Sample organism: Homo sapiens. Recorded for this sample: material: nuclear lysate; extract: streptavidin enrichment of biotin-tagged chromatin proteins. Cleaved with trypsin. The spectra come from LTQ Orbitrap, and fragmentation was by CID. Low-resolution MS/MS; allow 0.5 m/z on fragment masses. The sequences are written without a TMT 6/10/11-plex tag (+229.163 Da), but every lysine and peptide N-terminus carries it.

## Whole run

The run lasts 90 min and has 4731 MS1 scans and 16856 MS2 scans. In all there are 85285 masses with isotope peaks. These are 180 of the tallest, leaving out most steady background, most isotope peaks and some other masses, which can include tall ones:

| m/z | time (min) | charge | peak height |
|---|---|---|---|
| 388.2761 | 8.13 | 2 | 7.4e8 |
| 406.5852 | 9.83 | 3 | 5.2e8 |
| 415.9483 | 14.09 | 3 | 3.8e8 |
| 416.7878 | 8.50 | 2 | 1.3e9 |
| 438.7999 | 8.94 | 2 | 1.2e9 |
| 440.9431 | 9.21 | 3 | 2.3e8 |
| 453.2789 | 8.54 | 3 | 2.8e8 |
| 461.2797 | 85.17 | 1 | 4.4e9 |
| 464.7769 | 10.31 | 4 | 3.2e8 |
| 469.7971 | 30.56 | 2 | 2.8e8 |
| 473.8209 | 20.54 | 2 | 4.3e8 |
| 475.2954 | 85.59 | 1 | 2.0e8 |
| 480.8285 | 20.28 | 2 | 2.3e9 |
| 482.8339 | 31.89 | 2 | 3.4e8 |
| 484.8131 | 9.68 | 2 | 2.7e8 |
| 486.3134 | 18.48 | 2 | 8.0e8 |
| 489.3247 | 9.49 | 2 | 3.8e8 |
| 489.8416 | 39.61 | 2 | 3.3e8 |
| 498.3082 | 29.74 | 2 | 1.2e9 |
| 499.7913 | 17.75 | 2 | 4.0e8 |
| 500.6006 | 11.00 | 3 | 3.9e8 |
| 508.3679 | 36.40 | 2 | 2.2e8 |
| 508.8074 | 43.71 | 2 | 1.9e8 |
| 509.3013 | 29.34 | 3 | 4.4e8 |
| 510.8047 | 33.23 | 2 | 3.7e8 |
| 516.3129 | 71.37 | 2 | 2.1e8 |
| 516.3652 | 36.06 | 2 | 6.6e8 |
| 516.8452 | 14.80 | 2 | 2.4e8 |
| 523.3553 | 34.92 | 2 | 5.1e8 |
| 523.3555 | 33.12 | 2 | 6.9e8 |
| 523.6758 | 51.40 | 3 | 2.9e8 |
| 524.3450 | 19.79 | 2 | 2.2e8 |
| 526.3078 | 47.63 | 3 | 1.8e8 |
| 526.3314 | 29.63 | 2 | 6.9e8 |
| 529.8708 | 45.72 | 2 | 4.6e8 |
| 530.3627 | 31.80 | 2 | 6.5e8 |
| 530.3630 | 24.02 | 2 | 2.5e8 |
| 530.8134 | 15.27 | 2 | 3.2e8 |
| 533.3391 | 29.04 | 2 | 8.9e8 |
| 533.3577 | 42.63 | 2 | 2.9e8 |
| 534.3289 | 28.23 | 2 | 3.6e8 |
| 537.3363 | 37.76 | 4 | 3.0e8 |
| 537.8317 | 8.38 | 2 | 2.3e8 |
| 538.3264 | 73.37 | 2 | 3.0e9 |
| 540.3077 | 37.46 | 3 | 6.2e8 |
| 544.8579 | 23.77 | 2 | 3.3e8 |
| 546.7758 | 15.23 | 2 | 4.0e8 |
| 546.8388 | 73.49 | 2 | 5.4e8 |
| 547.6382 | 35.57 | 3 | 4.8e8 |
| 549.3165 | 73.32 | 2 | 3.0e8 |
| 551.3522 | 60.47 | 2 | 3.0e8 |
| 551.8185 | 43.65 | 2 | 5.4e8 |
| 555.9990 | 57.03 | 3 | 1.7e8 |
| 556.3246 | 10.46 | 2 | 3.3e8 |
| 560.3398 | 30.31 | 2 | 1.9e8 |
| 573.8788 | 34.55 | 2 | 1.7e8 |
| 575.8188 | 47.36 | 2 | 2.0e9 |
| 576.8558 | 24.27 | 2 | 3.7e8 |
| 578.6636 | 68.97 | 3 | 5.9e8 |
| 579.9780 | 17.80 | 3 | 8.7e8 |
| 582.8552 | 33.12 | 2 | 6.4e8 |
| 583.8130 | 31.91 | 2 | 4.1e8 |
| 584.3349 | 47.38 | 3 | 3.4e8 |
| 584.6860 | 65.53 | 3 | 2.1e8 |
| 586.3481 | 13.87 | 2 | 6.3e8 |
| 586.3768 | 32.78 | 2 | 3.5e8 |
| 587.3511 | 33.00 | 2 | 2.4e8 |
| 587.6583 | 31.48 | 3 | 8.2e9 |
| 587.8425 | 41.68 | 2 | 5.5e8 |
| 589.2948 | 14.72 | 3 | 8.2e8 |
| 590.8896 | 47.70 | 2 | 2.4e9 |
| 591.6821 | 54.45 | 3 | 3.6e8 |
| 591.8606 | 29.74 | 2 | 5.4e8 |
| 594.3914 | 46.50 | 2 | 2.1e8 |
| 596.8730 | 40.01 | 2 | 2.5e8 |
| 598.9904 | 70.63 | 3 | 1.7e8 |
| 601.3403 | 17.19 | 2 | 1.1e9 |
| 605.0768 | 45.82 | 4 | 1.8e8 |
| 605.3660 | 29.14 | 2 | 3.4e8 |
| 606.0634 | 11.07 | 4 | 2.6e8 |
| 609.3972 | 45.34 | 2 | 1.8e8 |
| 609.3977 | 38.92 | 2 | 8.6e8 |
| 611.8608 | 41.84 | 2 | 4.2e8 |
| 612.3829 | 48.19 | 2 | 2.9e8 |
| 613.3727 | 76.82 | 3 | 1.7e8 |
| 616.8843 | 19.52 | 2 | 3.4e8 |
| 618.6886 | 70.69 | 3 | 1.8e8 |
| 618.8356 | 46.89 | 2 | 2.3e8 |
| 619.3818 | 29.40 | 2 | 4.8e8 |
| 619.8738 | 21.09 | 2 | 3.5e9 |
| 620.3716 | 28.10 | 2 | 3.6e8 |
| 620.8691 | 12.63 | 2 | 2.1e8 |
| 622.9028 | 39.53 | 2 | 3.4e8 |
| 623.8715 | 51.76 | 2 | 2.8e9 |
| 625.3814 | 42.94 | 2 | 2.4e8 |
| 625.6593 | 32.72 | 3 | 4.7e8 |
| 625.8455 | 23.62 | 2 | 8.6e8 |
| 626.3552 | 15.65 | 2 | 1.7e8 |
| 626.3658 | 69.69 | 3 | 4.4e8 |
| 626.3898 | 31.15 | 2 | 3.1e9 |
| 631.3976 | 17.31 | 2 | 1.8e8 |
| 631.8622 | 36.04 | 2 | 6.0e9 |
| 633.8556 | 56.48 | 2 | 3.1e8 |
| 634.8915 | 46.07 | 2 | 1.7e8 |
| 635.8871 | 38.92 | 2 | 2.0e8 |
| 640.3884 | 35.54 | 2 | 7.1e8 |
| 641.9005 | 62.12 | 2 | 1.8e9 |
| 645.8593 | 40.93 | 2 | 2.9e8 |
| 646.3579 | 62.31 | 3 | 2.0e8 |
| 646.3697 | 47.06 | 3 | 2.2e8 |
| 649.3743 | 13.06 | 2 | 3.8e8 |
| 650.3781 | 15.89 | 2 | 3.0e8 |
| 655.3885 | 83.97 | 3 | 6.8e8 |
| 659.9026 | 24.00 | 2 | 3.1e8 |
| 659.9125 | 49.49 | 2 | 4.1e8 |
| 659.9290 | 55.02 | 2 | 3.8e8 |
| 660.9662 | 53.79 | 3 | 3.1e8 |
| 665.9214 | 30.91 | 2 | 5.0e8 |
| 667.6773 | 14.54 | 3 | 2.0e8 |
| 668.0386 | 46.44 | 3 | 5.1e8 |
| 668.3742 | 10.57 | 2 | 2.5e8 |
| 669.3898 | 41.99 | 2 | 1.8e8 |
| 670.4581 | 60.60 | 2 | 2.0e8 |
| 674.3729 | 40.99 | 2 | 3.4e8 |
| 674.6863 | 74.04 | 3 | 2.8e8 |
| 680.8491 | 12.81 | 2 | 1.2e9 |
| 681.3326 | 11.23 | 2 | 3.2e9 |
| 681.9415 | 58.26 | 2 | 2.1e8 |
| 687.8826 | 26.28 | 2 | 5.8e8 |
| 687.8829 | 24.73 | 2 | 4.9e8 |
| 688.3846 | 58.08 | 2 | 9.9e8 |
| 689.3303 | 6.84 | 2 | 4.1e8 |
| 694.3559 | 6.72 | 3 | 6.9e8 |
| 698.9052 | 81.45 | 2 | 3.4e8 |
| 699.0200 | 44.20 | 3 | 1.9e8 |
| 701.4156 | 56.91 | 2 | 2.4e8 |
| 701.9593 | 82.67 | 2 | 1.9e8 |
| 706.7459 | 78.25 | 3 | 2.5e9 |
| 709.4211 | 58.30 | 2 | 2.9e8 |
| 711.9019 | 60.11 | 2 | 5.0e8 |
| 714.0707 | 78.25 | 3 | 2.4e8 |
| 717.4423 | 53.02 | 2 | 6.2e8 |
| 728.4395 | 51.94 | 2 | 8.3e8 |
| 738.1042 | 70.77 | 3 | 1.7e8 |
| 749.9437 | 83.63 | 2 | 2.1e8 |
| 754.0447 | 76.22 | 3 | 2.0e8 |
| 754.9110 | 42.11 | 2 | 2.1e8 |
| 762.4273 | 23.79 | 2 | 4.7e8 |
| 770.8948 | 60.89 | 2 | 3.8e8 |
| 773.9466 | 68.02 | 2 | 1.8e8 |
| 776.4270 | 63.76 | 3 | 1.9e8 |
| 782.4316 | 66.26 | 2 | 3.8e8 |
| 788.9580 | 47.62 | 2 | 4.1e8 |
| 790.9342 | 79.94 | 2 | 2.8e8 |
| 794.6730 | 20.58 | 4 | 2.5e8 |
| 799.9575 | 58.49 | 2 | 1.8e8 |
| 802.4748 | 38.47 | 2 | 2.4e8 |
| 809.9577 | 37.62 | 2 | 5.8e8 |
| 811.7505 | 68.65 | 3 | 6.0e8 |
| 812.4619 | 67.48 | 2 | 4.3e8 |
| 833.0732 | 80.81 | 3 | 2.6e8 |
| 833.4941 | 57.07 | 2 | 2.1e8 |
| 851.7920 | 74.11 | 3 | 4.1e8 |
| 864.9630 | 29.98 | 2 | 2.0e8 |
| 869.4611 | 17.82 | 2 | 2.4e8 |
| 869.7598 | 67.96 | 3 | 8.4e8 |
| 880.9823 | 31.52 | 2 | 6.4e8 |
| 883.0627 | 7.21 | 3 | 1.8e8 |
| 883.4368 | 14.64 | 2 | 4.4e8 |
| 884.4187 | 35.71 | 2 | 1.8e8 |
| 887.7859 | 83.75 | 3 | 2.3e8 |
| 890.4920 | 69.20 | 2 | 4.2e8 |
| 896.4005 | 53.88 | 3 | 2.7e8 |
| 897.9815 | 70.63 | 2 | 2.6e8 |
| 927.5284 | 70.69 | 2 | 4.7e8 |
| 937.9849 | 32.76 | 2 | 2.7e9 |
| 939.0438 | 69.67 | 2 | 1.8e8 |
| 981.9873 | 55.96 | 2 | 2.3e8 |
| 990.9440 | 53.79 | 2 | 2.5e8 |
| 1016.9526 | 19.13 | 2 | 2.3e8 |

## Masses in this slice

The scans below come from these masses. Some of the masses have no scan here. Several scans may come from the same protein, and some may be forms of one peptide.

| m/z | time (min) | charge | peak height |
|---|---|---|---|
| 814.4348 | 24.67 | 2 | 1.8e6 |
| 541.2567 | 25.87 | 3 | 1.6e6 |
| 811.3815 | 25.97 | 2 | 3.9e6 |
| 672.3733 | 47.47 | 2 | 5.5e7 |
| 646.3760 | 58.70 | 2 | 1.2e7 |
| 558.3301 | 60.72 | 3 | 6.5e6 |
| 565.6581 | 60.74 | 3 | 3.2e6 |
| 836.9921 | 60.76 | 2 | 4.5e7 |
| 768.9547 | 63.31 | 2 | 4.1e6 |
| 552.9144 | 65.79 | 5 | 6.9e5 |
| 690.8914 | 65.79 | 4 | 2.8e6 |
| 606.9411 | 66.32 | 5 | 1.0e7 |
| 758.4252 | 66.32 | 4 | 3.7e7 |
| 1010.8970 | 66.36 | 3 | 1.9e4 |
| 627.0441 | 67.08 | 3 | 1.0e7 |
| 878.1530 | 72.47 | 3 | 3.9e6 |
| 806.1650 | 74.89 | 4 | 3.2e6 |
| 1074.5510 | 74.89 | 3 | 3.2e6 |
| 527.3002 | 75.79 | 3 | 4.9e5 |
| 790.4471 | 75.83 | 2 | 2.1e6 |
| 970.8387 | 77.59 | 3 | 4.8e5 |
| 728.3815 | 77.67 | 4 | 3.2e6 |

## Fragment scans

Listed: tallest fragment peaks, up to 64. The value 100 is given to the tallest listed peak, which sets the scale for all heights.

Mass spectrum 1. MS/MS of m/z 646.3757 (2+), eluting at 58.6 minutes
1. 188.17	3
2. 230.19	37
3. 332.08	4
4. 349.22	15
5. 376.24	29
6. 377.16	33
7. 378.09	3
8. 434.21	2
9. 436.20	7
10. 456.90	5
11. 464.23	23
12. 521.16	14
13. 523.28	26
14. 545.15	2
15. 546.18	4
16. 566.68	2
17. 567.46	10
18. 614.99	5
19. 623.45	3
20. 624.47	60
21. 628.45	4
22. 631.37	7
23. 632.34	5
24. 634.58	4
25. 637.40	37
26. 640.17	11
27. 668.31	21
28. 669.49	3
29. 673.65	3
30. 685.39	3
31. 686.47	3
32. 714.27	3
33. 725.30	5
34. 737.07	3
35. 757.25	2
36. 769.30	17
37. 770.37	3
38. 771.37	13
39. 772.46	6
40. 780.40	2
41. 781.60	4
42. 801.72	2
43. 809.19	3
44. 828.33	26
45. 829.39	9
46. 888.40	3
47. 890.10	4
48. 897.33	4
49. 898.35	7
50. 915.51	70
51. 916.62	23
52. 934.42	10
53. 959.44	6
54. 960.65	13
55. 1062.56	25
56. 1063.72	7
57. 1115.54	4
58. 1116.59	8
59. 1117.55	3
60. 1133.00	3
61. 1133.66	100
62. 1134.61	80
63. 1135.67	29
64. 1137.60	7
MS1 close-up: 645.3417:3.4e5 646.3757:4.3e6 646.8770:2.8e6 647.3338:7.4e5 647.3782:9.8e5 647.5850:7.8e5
Peptide: FSGFTFK
ID confidence: firm, 99%
From: RecQ-like DNA helicase BLM (BLM, P54132)
Labelled peaks:
376.24: y1
523.28: y2
624.47: y3
771.37: y4
828.33: y5
915.51: y6
377.16: b1
464.23: b2
521.16: b3
668.31: b4
769.30: b5
349.22: a1
436.20: a2
888.40: a6
637.40: parent-H2O++
378.09: b1 M+1
669.49: b4 M+1
770.37: b5 M+1
772.46: y4 M+1
829.39: y5 M+1
916.62: y6 M+1

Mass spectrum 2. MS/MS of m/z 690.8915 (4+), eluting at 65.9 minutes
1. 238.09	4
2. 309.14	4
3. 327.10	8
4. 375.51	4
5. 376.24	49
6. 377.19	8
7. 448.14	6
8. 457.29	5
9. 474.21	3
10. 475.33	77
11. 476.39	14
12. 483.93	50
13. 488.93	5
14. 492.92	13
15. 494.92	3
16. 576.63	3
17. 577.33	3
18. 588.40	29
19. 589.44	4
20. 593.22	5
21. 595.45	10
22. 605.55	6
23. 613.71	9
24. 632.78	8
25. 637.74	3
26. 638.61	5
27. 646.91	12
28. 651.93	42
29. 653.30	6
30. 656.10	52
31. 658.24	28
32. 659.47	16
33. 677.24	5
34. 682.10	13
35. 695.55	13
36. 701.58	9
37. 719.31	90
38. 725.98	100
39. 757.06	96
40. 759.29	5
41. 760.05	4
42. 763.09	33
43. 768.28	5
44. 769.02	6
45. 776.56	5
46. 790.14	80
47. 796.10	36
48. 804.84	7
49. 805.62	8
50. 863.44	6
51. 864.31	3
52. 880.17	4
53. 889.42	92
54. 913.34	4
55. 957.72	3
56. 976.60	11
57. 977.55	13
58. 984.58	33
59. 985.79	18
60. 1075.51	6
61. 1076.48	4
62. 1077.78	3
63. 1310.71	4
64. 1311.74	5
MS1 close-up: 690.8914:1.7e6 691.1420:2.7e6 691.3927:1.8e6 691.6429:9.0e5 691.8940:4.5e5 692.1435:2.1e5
Peptide: AATGQPGTAPAGTPGAPPLAGMAIVK
ID confidence: firm, 99%
From: Transcription intermediary factor 1-beta (TRIM28, Q13263)
Labelled peaks:
376.24: y1
475.33: y2
588.40: y3
659.47: y4
613.71: y10++
725.98: y13++
776.56: y14++
889.42: y17++
658.24: b5
984.58: b9
492.92: b9++
1310.71: b13
656.10: b13++
957.72: b20++
646.91: b13-H2O++
695.55: b14-H2O++
377.19: y1 M+1
476.39: y2 M+1
589.44: y3 M+1
1311.74: b13 M+1

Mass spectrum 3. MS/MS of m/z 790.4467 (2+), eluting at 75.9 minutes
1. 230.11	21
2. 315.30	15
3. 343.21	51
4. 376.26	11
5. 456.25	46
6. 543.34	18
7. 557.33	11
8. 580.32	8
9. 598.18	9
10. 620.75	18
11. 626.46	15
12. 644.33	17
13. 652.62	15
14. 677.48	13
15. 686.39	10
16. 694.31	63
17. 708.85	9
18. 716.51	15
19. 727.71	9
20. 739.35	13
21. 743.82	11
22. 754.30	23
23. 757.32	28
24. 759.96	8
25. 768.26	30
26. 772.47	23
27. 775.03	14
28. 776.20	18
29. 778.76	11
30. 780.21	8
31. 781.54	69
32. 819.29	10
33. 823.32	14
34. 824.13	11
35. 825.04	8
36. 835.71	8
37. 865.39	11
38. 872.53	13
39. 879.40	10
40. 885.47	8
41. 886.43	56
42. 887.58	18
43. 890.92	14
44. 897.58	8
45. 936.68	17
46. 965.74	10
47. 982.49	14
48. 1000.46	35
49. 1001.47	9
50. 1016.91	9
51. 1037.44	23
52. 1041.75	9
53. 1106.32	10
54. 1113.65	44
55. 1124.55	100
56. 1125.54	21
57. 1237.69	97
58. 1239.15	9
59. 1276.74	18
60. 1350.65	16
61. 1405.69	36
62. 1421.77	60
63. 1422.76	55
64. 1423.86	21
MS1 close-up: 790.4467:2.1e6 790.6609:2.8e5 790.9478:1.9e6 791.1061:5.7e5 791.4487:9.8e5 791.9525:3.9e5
Peptide: LISTLENLYER
ID confidence: firm, 99%
From: RecQ-like DNA helicase BLM (BLM, P54132)
Labelled peaks:
580.32: y4
694.31: y5
823.32: y6
1037.44: y8
1124.55: y9
1237.69: y10
343.21: b1
456.25: b2
543.34: b3
644.33: b4
757.32: b5
886.43: b6
1000.46: b7
1113.65: b8
1276.74: b9
1405.69: b10
626.46: b4-H2O
739.35: b5-H2O
982.49: b7-H2O
315.30: a1
781.54: parent-H2O++
887.58: b6 M+1
1001.47: b7 M+1
1125.54: y9 M+1

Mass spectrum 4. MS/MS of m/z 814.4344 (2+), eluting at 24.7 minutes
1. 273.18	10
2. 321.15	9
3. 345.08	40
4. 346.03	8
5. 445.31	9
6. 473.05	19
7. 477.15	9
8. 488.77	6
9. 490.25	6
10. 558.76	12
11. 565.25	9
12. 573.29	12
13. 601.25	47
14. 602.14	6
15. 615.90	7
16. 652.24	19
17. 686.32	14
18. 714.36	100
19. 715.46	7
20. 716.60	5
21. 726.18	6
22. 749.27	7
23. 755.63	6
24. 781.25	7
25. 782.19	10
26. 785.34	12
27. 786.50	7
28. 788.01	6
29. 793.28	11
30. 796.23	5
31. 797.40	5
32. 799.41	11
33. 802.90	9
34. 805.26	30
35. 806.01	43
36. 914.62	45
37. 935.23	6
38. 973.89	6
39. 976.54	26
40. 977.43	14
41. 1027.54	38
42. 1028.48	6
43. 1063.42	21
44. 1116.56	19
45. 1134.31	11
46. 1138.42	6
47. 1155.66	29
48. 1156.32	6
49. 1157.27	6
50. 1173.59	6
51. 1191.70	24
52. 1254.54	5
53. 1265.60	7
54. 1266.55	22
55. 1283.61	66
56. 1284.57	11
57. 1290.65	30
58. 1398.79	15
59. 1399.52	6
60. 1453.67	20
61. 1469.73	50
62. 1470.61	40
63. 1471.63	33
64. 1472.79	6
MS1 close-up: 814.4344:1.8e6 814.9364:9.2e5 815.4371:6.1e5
Peptide: DQQLVYSAGVYR
ID confidence: firm, 99%
From: Anaphase-promoting complex subunit 2 (ANAPC2, Q9UJX6)
Labelled peaks:
565.25: y5
652.24: y6
914.62: y8
1027.54: y9
1155.66: y10
1283.61: y11
345.08: b1
473.05: b2
601.25: b3
714.36: b4
976.54: b6
1063.42: b7
1134.31: b8
1191.70: b9
1290.65: b10
1453.67: b11
321.15: y2-NH3
477.15: y4-NH3
797.40: y7-H2O
1138.42: y10-NH3
1265.60: y11-H2O
1266.55: y11-NH3
796.23: b5-NH3
1116.56: b8-H2O
1173.59: b9-H2O
445.31: a2
573.29: a3
686.32: a4
785.34: a5
805.26: parent-H2O++
602.14: b3 M+1
715.46: b4 M+1
977.43: b6 M+1
1028.48: y9 M+1
1284.57: y11 M+1

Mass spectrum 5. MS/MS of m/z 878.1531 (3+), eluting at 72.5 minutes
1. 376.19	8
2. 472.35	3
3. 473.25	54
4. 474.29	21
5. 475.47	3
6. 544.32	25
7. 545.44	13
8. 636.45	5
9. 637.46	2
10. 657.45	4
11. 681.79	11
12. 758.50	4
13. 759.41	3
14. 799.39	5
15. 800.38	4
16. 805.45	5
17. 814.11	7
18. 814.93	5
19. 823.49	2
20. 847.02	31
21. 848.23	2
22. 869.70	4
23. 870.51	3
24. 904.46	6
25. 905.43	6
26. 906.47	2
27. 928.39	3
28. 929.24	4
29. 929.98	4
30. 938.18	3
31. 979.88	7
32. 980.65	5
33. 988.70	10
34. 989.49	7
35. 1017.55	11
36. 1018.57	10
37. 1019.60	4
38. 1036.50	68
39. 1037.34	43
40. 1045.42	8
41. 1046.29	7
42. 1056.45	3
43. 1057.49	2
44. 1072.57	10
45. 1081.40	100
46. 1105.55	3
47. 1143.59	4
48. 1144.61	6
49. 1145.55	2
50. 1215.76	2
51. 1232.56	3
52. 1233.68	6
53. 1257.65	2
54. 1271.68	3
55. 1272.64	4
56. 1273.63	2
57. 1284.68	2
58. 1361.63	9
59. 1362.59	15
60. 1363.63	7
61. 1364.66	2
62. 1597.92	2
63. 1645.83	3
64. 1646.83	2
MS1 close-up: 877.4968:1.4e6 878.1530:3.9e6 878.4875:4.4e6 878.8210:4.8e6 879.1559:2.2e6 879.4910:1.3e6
Peptide: AEEFVVLSQEPSVTETIAPK
ID confidence: firm, 99%
From: E1A-binding protein p400 (EP400, Q96L91)
Labelled peaks:
376.19: y1
473.25: y2
544.32: y3
657.45: y4
758.50: y5
1271.68: y10
636.45: y10++
805.45: b5
904.46: b6
1017.55: b7
1232.56: b9
1361.63: b10
681.79: b10++
938.18: b15++
988.70: b16++
1045.42: b17++
1036.50: b17-H2O++
474.29: y2 M+1

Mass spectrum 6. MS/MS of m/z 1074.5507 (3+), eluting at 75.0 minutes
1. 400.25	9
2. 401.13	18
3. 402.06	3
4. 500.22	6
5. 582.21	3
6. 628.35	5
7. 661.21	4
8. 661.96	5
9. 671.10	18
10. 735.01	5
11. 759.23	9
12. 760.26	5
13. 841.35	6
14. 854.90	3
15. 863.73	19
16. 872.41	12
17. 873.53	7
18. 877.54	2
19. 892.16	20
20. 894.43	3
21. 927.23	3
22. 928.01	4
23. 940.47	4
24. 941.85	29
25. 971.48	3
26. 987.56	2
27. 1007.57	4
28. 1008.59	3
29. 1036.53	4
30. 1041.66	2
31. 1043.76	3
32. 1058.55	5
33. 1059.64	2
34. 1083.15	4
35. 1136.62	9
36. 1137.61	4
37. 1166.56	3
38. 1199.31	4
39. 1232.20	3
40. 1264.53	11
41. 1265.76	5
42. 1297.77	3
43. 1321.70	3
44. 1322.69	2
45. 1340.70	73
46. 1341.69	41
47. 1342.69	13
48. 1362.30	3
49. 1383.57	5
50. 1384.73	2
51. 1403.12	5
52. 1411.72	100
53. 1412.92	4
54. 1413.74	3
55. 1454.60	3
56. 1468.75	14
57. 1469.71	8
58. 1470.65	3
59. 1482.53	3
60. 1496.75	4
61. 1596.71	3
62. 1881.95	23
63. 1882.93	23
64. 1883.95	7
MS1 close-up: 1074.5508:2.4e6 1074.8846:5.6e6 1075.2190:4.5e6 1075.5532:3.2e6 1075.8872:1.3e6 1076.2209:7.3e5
Peptide: VAPPNADLEQGFQEGVPNASVIMQVPER
ID confidence: firm, 99%
From: Mitochondrial fission factor (MFF, Q9GZY8)
Labelled peaks:
401.13: y3
500.22: y4
628.35: y5
759.23: y6
872.41: y7
971.48: y8
1058.55: y9
1340.70: y12
671.10: y12++
1496.75: y14
1043.76: y19++
400.25: b2
894.43: b7
1007.57: b8
1136.62: b9
1264.53: b10
1321.70: b11
1468.75: b12
1596.71: b13
863.73: b14++
892.16: b15++
1881.95: b16
1232.20: b22++
1297.77: b23++
1166.56: b21-H2O++
941.85: b16++ or y17-H2O++
1411.72: y26++ or b25++
402.06: y3 M+1
760.26: y6 M+1
873.53: y7 M+1
1008.59: b8 M+1
1059.64: y9 M+1
1137.61: b9 M+1
1341.69: y12 M+1
1469.71: b12 M+1
1882.93: b16 M+1

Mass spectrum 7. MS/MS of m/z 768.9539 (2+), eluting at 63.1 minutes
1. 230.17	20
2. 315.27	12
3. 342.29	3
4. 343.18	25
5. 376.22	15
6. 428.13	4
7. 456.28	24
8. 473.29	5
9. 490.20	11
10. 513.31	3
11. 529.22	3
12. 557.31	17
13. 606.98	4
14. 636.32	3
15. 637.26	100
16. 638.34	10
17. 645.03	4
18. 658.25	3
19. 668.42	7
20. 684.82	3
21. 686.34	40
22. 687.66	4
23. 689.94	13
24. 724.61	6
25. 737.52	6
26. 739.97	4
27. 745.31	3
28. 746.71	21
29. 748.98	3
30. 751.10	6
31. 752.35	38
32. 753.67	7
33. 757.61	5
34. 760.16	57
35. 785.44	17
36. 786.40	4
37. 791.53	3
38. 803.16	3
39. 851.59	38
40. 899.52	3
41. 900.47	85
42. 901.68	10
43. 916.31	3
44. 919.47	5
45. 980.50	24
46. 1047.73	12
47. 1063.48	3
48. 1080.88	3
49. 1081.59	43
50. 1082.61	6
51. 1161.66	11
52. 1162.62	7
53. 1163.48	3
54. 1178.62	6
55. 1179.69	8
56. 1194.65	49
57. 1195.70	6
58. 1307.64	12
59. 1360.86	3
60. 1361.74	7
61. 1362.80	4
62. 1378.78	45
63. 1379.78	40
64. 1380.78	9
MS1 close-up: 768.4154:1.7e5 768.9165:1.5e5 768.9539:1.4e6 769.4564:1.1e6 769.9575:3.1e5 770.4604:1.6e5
Peptide: LLTEVDFNK
ID confidence: firm, 99%
From: RecQ-like DNA helicase BLM (BLM, P54132)
Labelled peaks:
376.22: y1
490.20: y2
637.26: y3
752.35: y4
851.59: y5
980.50: y6
1081.59: y7
1194.65: y8
343.18: b1
456.28: b2
557.31: b3
686.34: b4
785.44: b5
900.47: b6
1047.73: b7
1161.66: b8
473.29: y2-NH3
1063.48: y7-H2O
668.42: b4-H2O
315.27: a1
760.16: parent-H2O++
638.34: y3 M+1
786.40: b5 M+1
1082.61: y7 M+1
1162.62: b8 M+1
1195.70: y8 M+1

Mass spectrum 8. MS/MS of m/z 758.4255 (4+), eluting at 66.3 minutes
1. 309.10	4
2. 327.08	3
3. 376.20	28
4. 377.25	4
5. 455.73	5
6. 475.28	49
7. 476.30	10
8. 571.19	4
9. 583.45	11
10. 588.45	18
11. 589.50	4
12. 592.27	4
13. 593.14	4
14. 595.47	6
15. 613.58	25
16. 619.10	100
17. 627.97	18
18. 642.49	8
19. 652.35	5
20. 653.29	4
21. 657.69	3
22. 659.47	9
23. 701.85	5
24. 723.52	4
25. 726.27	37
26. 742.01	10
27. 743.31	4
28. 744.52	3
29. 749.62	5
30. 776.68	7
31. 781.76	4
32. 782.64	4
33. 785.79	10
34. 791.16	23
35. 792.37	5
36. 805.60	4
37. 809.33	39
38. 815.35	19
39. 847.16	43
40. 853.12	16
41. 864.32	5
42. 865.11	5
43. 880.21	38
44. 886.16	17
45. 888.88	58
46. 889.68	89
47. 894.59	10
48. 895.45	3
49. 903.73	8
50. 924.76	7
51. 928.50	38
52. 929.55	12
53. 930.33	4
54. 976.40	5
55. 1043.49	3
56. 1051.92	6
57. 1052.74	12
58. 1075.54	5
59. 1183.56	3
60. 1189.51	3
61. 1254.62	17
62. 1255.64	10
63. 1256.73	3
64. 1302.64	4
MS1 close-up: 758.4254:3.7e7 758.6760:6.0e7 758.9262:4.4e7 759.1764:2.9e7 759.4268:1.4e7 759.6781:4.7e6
Relative to scan 2, this peptide measures about 270.14 Da heavier. Recurring here: that scan's y1, y2, y3, y4 and y10++. Moved by the same mass, divided by the ion's charge: scan 2's b5 to 928.50 (b9 here), b9 to 1254.62 (b13 here), b9++ to 627.97 (b13++ here), b13++ to 791.16 (b17++ here).
Peptide: GAAAAATGQPGTAPAGTPGAPPLAGMAIVK
ID confidence: good, 90%
From: Transcription intermediary factor 1-beta (TRIM28, Q13263)
Labelled peaks:
376.20: y1
475.28: y2
588.45: y3
659.47: y4
613.58: y10++
888.88: y17++
743.31: b7
928.50: b9
1183.56: b12
1254.62: b13
627.97: b13++
791.16: b17++
903.73: b20++
880.21: y17-H2O++
894.59: b20-H2O++
642.49: y4-NH3 or b6
377.25: y1 M+1
476.30: y2 M+1
589.50: y3 M+1
929.55: b9 M+1
1255.64: b13 M+1

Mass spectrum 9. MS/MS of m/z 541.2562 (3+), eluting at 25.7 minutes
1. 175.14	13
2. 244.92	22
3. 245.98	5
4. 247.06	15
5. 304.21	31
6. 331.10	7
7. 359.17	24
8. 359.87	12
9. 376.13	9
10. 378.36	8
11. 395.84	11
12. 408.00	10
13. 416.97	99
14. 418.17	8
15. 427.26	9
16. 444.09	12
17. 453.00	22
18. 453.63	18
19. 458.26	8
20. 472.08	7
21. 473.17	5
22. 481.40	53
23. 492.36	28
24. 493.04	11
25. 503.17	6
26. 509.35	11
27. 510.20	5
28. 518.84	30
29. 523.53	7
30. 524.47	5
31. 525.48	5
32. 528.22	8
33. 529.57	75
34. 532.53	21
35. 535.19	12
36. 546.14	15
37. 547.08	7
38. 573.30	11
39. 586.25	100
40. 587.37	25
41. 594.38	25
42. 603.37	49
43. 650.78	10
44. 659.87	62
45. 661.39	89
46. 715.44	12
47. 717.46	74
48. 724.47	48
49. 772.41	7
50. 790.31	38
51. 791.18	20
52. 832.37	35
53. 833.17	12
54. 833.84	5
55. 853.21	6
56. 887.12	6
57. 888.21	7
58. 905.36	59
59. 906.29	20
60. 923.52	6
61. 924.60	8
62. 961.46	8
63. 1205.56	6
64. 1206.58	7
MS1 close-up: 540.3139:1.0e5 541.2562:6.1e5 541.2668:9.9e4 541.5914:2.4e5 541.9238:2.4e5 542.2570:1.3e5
Peptide: LDQMDEDELER
ID confidence: firm, 99%
From: Thioredoxin domain-containing protein 9 (TXNDC9, O14530)
Labelled peaks:
175.14: y1
304.21: y2
546.14: y4
661.39: y5
331.10: y5++
790.31: y6
395.84: y6++
905.36: y7
453.00: y7++
518.84: y8++
458.26: b2
586.25: b3
717.46: b4
832.37: b5
961.46: b6
481.40: b6++
1205.56: b8
603.37: b8++
659.87: b9++
724.47: b10++
528.22: y4-H2O
772.41: y6-H2O
529.57: b7-H2O++
594.38: b8-H2O++
650.78: b9-H2O++
715.44: b10-H2O++
416.97: b5++ or y3
535.19: parent-H2O+++
547.08: y4 M+1
587.37: b3 M+1
791.18: y6 M+1
906.29: y7 M+1

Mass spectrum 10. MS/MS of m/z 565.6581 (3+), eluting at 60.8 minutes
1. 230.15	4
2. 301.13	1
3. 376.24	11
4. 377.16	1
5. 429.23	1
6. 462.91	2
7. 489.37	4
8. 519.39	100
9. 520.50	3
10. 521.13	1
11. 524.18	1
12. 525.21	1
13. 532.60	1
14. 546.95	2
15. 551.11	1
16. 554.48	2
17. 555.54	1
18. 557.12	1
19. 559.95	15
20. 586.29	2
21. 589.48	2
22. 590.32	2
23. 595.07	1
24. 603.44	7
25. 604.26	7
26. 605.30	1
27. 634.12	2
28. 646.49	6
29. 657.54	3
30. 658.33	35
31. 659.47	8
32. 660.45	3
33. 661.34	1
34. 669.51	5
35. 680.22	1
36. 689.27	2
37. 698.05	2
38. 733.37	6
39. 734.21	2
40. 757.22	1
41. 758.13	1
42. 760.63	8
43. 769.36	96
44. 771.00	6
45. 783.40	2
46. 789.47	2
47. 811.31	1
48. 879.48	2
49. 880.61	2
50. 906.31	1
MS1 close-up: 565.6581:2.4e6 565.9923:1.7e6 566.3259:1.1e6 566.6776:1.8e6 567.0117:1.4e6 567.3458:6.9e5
Peptide: unknown

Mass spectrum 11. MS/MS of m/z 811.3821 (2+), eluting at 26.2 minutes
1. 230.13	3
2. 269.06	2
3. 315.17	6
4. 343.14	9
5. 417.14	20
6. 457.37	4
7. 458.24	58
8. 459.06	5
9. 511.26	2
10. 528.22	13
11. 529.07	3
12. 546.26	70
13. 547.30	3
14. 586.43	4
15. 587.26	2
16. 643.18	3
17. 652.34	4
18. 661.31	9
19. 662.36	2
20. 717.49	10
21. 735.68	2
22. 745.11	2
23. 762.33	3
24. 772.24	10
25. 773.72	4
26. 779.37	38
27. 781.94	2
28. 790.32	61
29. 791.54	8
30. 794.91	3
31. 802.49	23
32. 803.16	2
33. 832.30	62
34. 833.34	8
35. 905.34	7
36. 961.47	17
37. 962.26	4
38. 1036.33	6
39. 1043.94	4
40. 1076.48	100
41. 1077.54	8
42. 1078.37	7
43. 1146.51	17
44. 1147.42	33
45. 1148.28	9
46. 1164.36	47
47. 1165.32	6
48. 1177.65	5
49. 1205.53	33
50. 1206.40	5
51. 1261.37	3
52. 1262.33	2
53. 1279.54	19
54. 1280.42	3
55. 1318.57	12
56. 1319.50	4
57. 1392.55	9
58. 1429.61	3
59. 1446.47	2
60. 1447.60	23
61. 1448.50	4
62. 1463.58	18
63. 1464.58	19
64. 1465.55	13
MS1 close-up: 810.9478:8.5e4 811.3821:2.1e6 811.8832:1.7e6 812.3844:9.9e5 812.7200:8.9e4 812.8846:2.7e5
The same neutral mass as scan 9, in a different charge state. The peaks in common include scan 9's b4, b5, b6, b8, y4, y5, y6 and y7.
Peptide: LDQMDEDELER
ID confidence: firm, 99%
From: Thioredoxin domain-containing protein 9 (TXNDC9, O14530)
Labelled peaks:
417.14: y3
546.26: y4
661.31: y5
790.32: y6
905.34: y7
1036.33: y8
1164.36: y9
1279.54: y10
343.14: b1
458.24: b2
586.43: b3
717.49: b4
832.30: b5
961.47: b6
1076.48: b7
1205.53: b8
1318.57: b9
1447.60: b10
528.22: y4-H2O
643.18: y5-H2O
772.24: y6-H2O
1146.51: y9-H2O
1147.42: y9-NH3
1261.37: y10-H2O
1429.61: b10-H2O
315.17: a1
802.49: parent-H2O++
459.06: b2 M+1
529.07: y4-H2O M+1
547.30: y4 M+1
662.36: y5 M+1
833.34: b5 M+1
1077.54: b7 M+1
1148.28: y9-NH3 M+1
1165.32: y9 M+1
1206.40: b8 M+1
1262.33: y10-H2O M+1
1280.42: y10 M+1
1319.50: b9 M+1
1448.50: b10 M+1

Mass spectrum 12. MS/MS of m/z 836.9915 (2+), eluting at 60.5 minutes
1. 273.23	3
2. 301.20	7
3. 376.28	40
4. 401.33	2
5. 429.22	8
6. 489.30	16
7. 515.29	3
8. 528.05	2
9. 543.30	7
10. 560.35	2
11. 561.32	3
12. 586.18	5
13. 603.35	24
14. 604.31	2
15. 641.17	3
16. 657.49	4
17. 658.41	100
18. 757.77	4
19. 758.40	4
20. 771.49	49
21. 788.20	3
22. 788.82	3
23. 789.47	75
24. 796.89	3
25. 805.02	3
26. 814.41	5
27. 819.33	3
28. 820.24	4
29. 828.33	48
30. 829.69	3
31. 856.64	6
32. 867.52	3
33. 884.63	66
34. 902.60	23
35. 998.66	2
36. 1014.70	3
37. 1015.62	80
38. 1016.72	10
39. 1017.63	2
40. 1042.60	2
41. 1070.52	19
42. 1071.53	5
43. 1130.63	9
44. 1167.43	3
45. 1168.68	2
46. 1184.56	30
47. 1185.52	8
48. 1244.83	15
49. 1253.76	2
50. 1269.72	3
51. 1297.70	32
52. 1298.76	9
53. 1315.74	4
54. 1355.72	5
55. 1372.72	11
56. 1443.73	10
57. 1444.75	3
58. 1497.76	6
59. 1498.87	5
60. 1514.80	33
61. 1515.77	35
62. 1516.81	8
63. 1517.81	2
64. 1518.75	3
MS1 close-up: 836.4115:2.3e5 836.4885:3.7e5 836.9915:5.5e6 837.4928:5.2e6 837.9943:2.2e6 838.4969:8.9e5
Peptide: AQNDLIWNIK
ID confidence: firm, 99%
From: Poly [ADP-ribose] polymerase 1 (PARP1, P09874)
Labelled peaks:
376.28: y1
489.30: y2
603.35: y3
789.47: y4
902.60: y5
1015.62: y6
1130.63: y7
1244.83: y8
1372.72: y9
301.20: b1
429.22: b2
543.30: b3
658.41: b4
884.63: b6
1070.52: b7
1184.56: b8
1297.70: b9
998.66: y6-NH3
1355.72: y9-NH3
641.17: b4-NH3
867.52: b6-NH3
273.23: a1
401.33: a2
515.29: a3
1042.60: a7
1269.72: a9
771.49: b5 or y4-H2O
828.33: parent-H2O++
604.31: y3 M+1
1016.72: y6 M+1
1071.53: b7 M+1
1185.52: b8 M+1
1298.76: b9 M+1

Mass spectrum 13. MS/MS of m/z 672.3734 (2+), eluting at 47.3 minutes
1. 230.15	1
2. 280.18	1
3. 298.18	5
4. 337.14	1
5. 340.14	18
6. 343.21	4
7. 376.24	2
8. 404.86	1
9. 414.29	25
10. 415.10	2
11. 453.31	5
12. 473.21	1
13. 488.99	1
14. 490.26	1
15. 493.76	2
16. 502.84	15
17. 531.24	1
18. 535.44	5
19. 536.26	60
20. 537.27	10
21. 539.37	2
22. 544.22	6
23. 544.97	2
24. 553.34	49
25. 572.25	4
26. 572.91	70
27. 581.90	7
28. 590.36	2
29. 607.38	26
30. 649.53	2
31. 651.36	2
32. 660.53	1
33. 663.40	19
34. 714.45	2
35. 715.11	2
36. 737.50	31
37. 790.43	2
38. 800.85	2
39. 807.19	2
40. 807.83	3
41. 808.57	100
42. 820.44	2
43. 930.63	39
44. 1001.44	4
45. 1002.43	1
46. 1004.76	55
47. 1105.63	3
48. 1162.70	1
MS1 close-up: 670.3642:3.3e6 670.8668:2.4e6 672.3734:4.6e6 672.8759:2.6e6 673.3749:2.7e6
Peptide: IAPPEAPVTGY
ID confidence: firm, 99%
From: Poly [ADP-ribose] polymerase 1 (PARP1, P09874)
Labelled peaks:
340.14: y3
536.26: y5
607.38: y6
930.63: y9
1001.44: y10
343.21: b1
414.29: b2
737.50: b5
808.57: b6
1004.76: b8
1105.63: b9
1162.70: b10
590.36: b4-H2O
663.40: parent-H2O++
415.10: b2 M+1
537.27: y5 M+1
1002.43: y10 M+1

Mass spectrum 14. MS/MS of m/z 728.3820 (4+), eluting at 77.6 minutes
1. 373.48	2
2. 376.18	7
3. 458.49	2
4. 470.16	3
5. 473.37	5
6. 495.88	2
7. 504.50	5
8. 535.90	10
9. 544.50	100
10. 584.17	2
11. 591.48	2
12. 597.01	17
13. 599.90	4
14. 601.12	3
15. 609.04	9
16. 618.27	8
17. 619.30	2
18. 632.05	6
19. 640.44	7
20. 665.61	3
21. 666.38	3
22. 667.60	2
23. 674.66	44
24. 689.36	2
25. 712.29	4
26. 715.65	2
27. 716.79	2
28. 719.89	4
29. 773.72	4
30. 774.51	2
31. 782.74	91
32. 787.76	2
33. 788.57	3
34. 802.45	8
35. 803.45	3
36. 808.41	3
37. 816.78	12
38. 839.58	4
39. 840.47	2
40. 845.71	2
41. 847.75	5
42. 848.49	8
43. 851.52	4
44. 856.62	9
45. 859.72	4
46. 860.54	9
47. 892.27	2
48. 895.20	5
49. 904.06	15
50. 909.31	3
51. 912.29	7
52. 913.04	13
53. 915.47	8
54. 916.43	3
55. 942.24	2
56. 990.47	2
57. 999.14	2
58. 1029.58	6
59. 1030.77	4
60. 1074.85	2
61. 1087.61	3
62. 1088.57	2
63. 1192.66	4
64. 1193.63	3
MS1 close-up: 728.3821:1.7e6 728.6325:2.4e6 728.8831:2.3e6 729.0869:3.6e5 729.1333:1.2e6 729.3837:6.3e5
Peptide: LGSSDILNYSGNLMEPPFQNQK
ID confidence: firm, 99%
From: Thioredoxin domain-containing protein 9 (TXNDC9, O14530)
Labelled peaks:
376.18: y1
504.50: y2
618.27: y3
1087.61: y7
544.50: y7++
609.04: y8++
674.66: y9++
816.78: y12++
689.36: b5
802.45: b6
915.47: b7
1029.58: b8
1192.66: b9
597.01: b9++
782.74: b13++
619.30: y3 M+1
803.45: b6 M+1
916.43: b7 M+1
1030.77: b8 M+1
1088.57: y7 M+1
1193.63: b9 M+1

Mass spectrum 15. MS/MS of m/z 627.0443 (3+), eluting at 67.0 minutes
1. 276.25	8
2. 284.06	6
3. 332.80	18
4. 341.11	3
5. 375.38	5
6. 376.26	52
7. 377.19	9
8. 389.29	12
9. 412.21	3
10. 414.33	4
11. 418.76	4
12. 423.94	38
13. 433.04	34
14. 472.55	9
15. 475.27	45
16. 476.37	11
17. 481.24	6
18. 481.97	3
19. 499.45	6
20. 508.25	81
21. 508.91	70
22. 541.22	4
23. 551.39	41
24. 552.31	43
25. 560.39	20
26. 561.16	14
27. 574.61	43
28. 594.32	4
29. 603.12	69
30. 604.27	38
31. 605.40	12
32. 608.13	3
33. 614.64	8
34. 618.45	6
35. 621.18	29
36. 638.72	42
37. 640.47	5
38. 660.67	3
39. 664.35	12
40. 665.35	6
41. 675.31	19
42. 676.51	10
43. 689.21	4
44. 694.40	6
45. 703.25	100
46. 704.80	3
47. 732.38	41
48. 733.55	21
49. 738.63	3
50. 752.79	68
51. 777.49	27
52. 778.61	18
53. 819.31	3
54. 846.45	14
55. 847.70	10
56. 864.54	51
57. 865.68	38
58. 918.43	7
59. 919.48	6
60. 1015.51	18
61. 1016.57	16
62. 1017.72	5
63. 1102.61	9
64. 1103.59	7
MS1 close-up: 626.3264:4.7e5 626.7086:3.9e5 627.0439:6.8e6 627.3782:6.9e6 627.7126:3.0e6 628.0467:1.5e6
Peptide: LAHILSPWGAEVK
ID confidence: firm, 99%
From: Poly [ADP-ribose] polymerase 1 (PARP1, P09874)
Labelled peaks:
376.26: y1
475.27: y2
675.31: y4
732.38: y5
918.43: y6
1015.51: y7
508.25: y7++
1102.61: y8
414.33: b2
551.39: b3
276.25: b3++
664.35: b4
332.80: b4++
777.49: b5
389.29: b5++
864.54: b6
433.04: b6++
481.24: b7++
574.61: b8++
603.12: b9++
638.72: b10++
703.25: b11++
752.79: b12++
846.45: b6-H2O
423.94: b6-H2O++
621.18: parent-H2O+++
377.19: y1 M+1
476.37: y2 M+1
665.35: b4 M+1
1103.59: y8 M+1

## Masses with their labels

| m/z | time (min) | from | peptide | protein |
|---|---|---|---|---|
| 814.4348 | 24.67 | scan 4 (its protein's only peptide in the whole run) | DQQLVYSAGVYR | ANAPC2 (rests on one peptide) |
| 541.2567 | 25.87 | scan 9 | LDQMDEDELER | TXNDC9 |
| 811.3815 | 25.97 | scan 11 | LDQMDEDELER | TXNDC9 |
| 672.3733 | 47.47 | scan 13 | IAPPEAPVTGY | PARP1 |
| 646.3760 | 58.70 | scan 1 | FSGFTFK | BLM |
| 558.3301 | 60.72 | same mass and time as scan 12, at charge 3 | AQNDLIWNIK | PARP1 |
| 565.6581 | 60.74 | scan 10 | unknown | - |
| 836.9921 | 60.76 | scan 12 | AQNDLIWNIK | PARP1 |
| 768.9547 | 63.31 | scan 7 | LLTEVDFNK | BLM |
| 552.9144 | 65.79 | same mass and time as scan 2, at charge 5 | AATGQPGTAPAGTPGAPPLAGMAIVK | TRIM28 |
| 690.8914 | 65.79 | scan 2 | AATGQPGTAPAGTPGAPPLAGMAIVK | TRIM28 |
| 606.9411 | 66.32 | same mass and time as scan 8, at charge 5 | GAAAAATGQPGTAPAGTPGAPPLAGMAIVK | TRIM28 |
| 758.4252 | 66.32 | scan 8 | GAAAAATGQPGTAPAGTPGAPPLAGMAIVK | TRIM28 |
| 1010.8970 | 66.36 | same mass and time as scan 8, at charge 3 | GAAAAATGQPGTAPAGTPGAPPLAGMAIVK | TRIM28 |
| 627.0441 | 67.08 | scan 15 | LAHILSPWGAEVK | PARP1 |
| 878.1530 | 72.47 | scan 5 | AEEFVVLSQEPSVTETIAPK | EP400 |
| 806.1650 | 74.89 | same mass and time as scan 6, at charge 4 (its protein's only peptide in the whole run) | VAPPNADLEQGFQEGVPNASVIMQVPER | MFF (rests on one peptide) |
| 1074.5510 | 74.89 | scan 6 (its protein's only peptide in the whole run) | VAPPNADLEQGFQEGVPNASVIMQVPER | MFF (rests on one peptide) |
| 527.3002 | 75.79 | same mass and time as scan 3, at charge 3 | LISTLENLYER | BLM |
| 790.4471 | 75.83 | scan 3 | LISTLENLYER | BLM |
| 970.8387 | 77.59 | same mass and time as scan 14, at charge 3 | LGSSDILNYSGNLMEPPFQNQK | TXNDC9 |
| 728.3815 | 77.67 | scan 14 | LGSSDILNYSGNLMEPPFQNQK | TXNDC9 |

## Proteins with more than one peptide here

- Scans 1, 3 and 7: 3 peptides of RecQ-like DNA helicase BLM (BLM, P54132). These scans cover residues 32-38, 410-418 and 776-786 of its 1417 residues.
- Scans 2 and 8: 2 peptides of Transcription intermediary factor 1-beta (TRIM28, Q13263). These scans cover residues 525-554 of its 835 residues.
- Scans 9, 11 and 14: 2 peptides of Thioredoxin domain-containing protein 9 (TXNDC9, O14530). These scans cover residues 36-46 and 179-200 of its 226 residues.
- Scans 12, 13 and 15: 3 peptides of Poly [ADP-ribose] polymerase 1 (PARP1, P09874). These scans cover residues 240-249, 474-486 and 879-889 of its 1014 residues.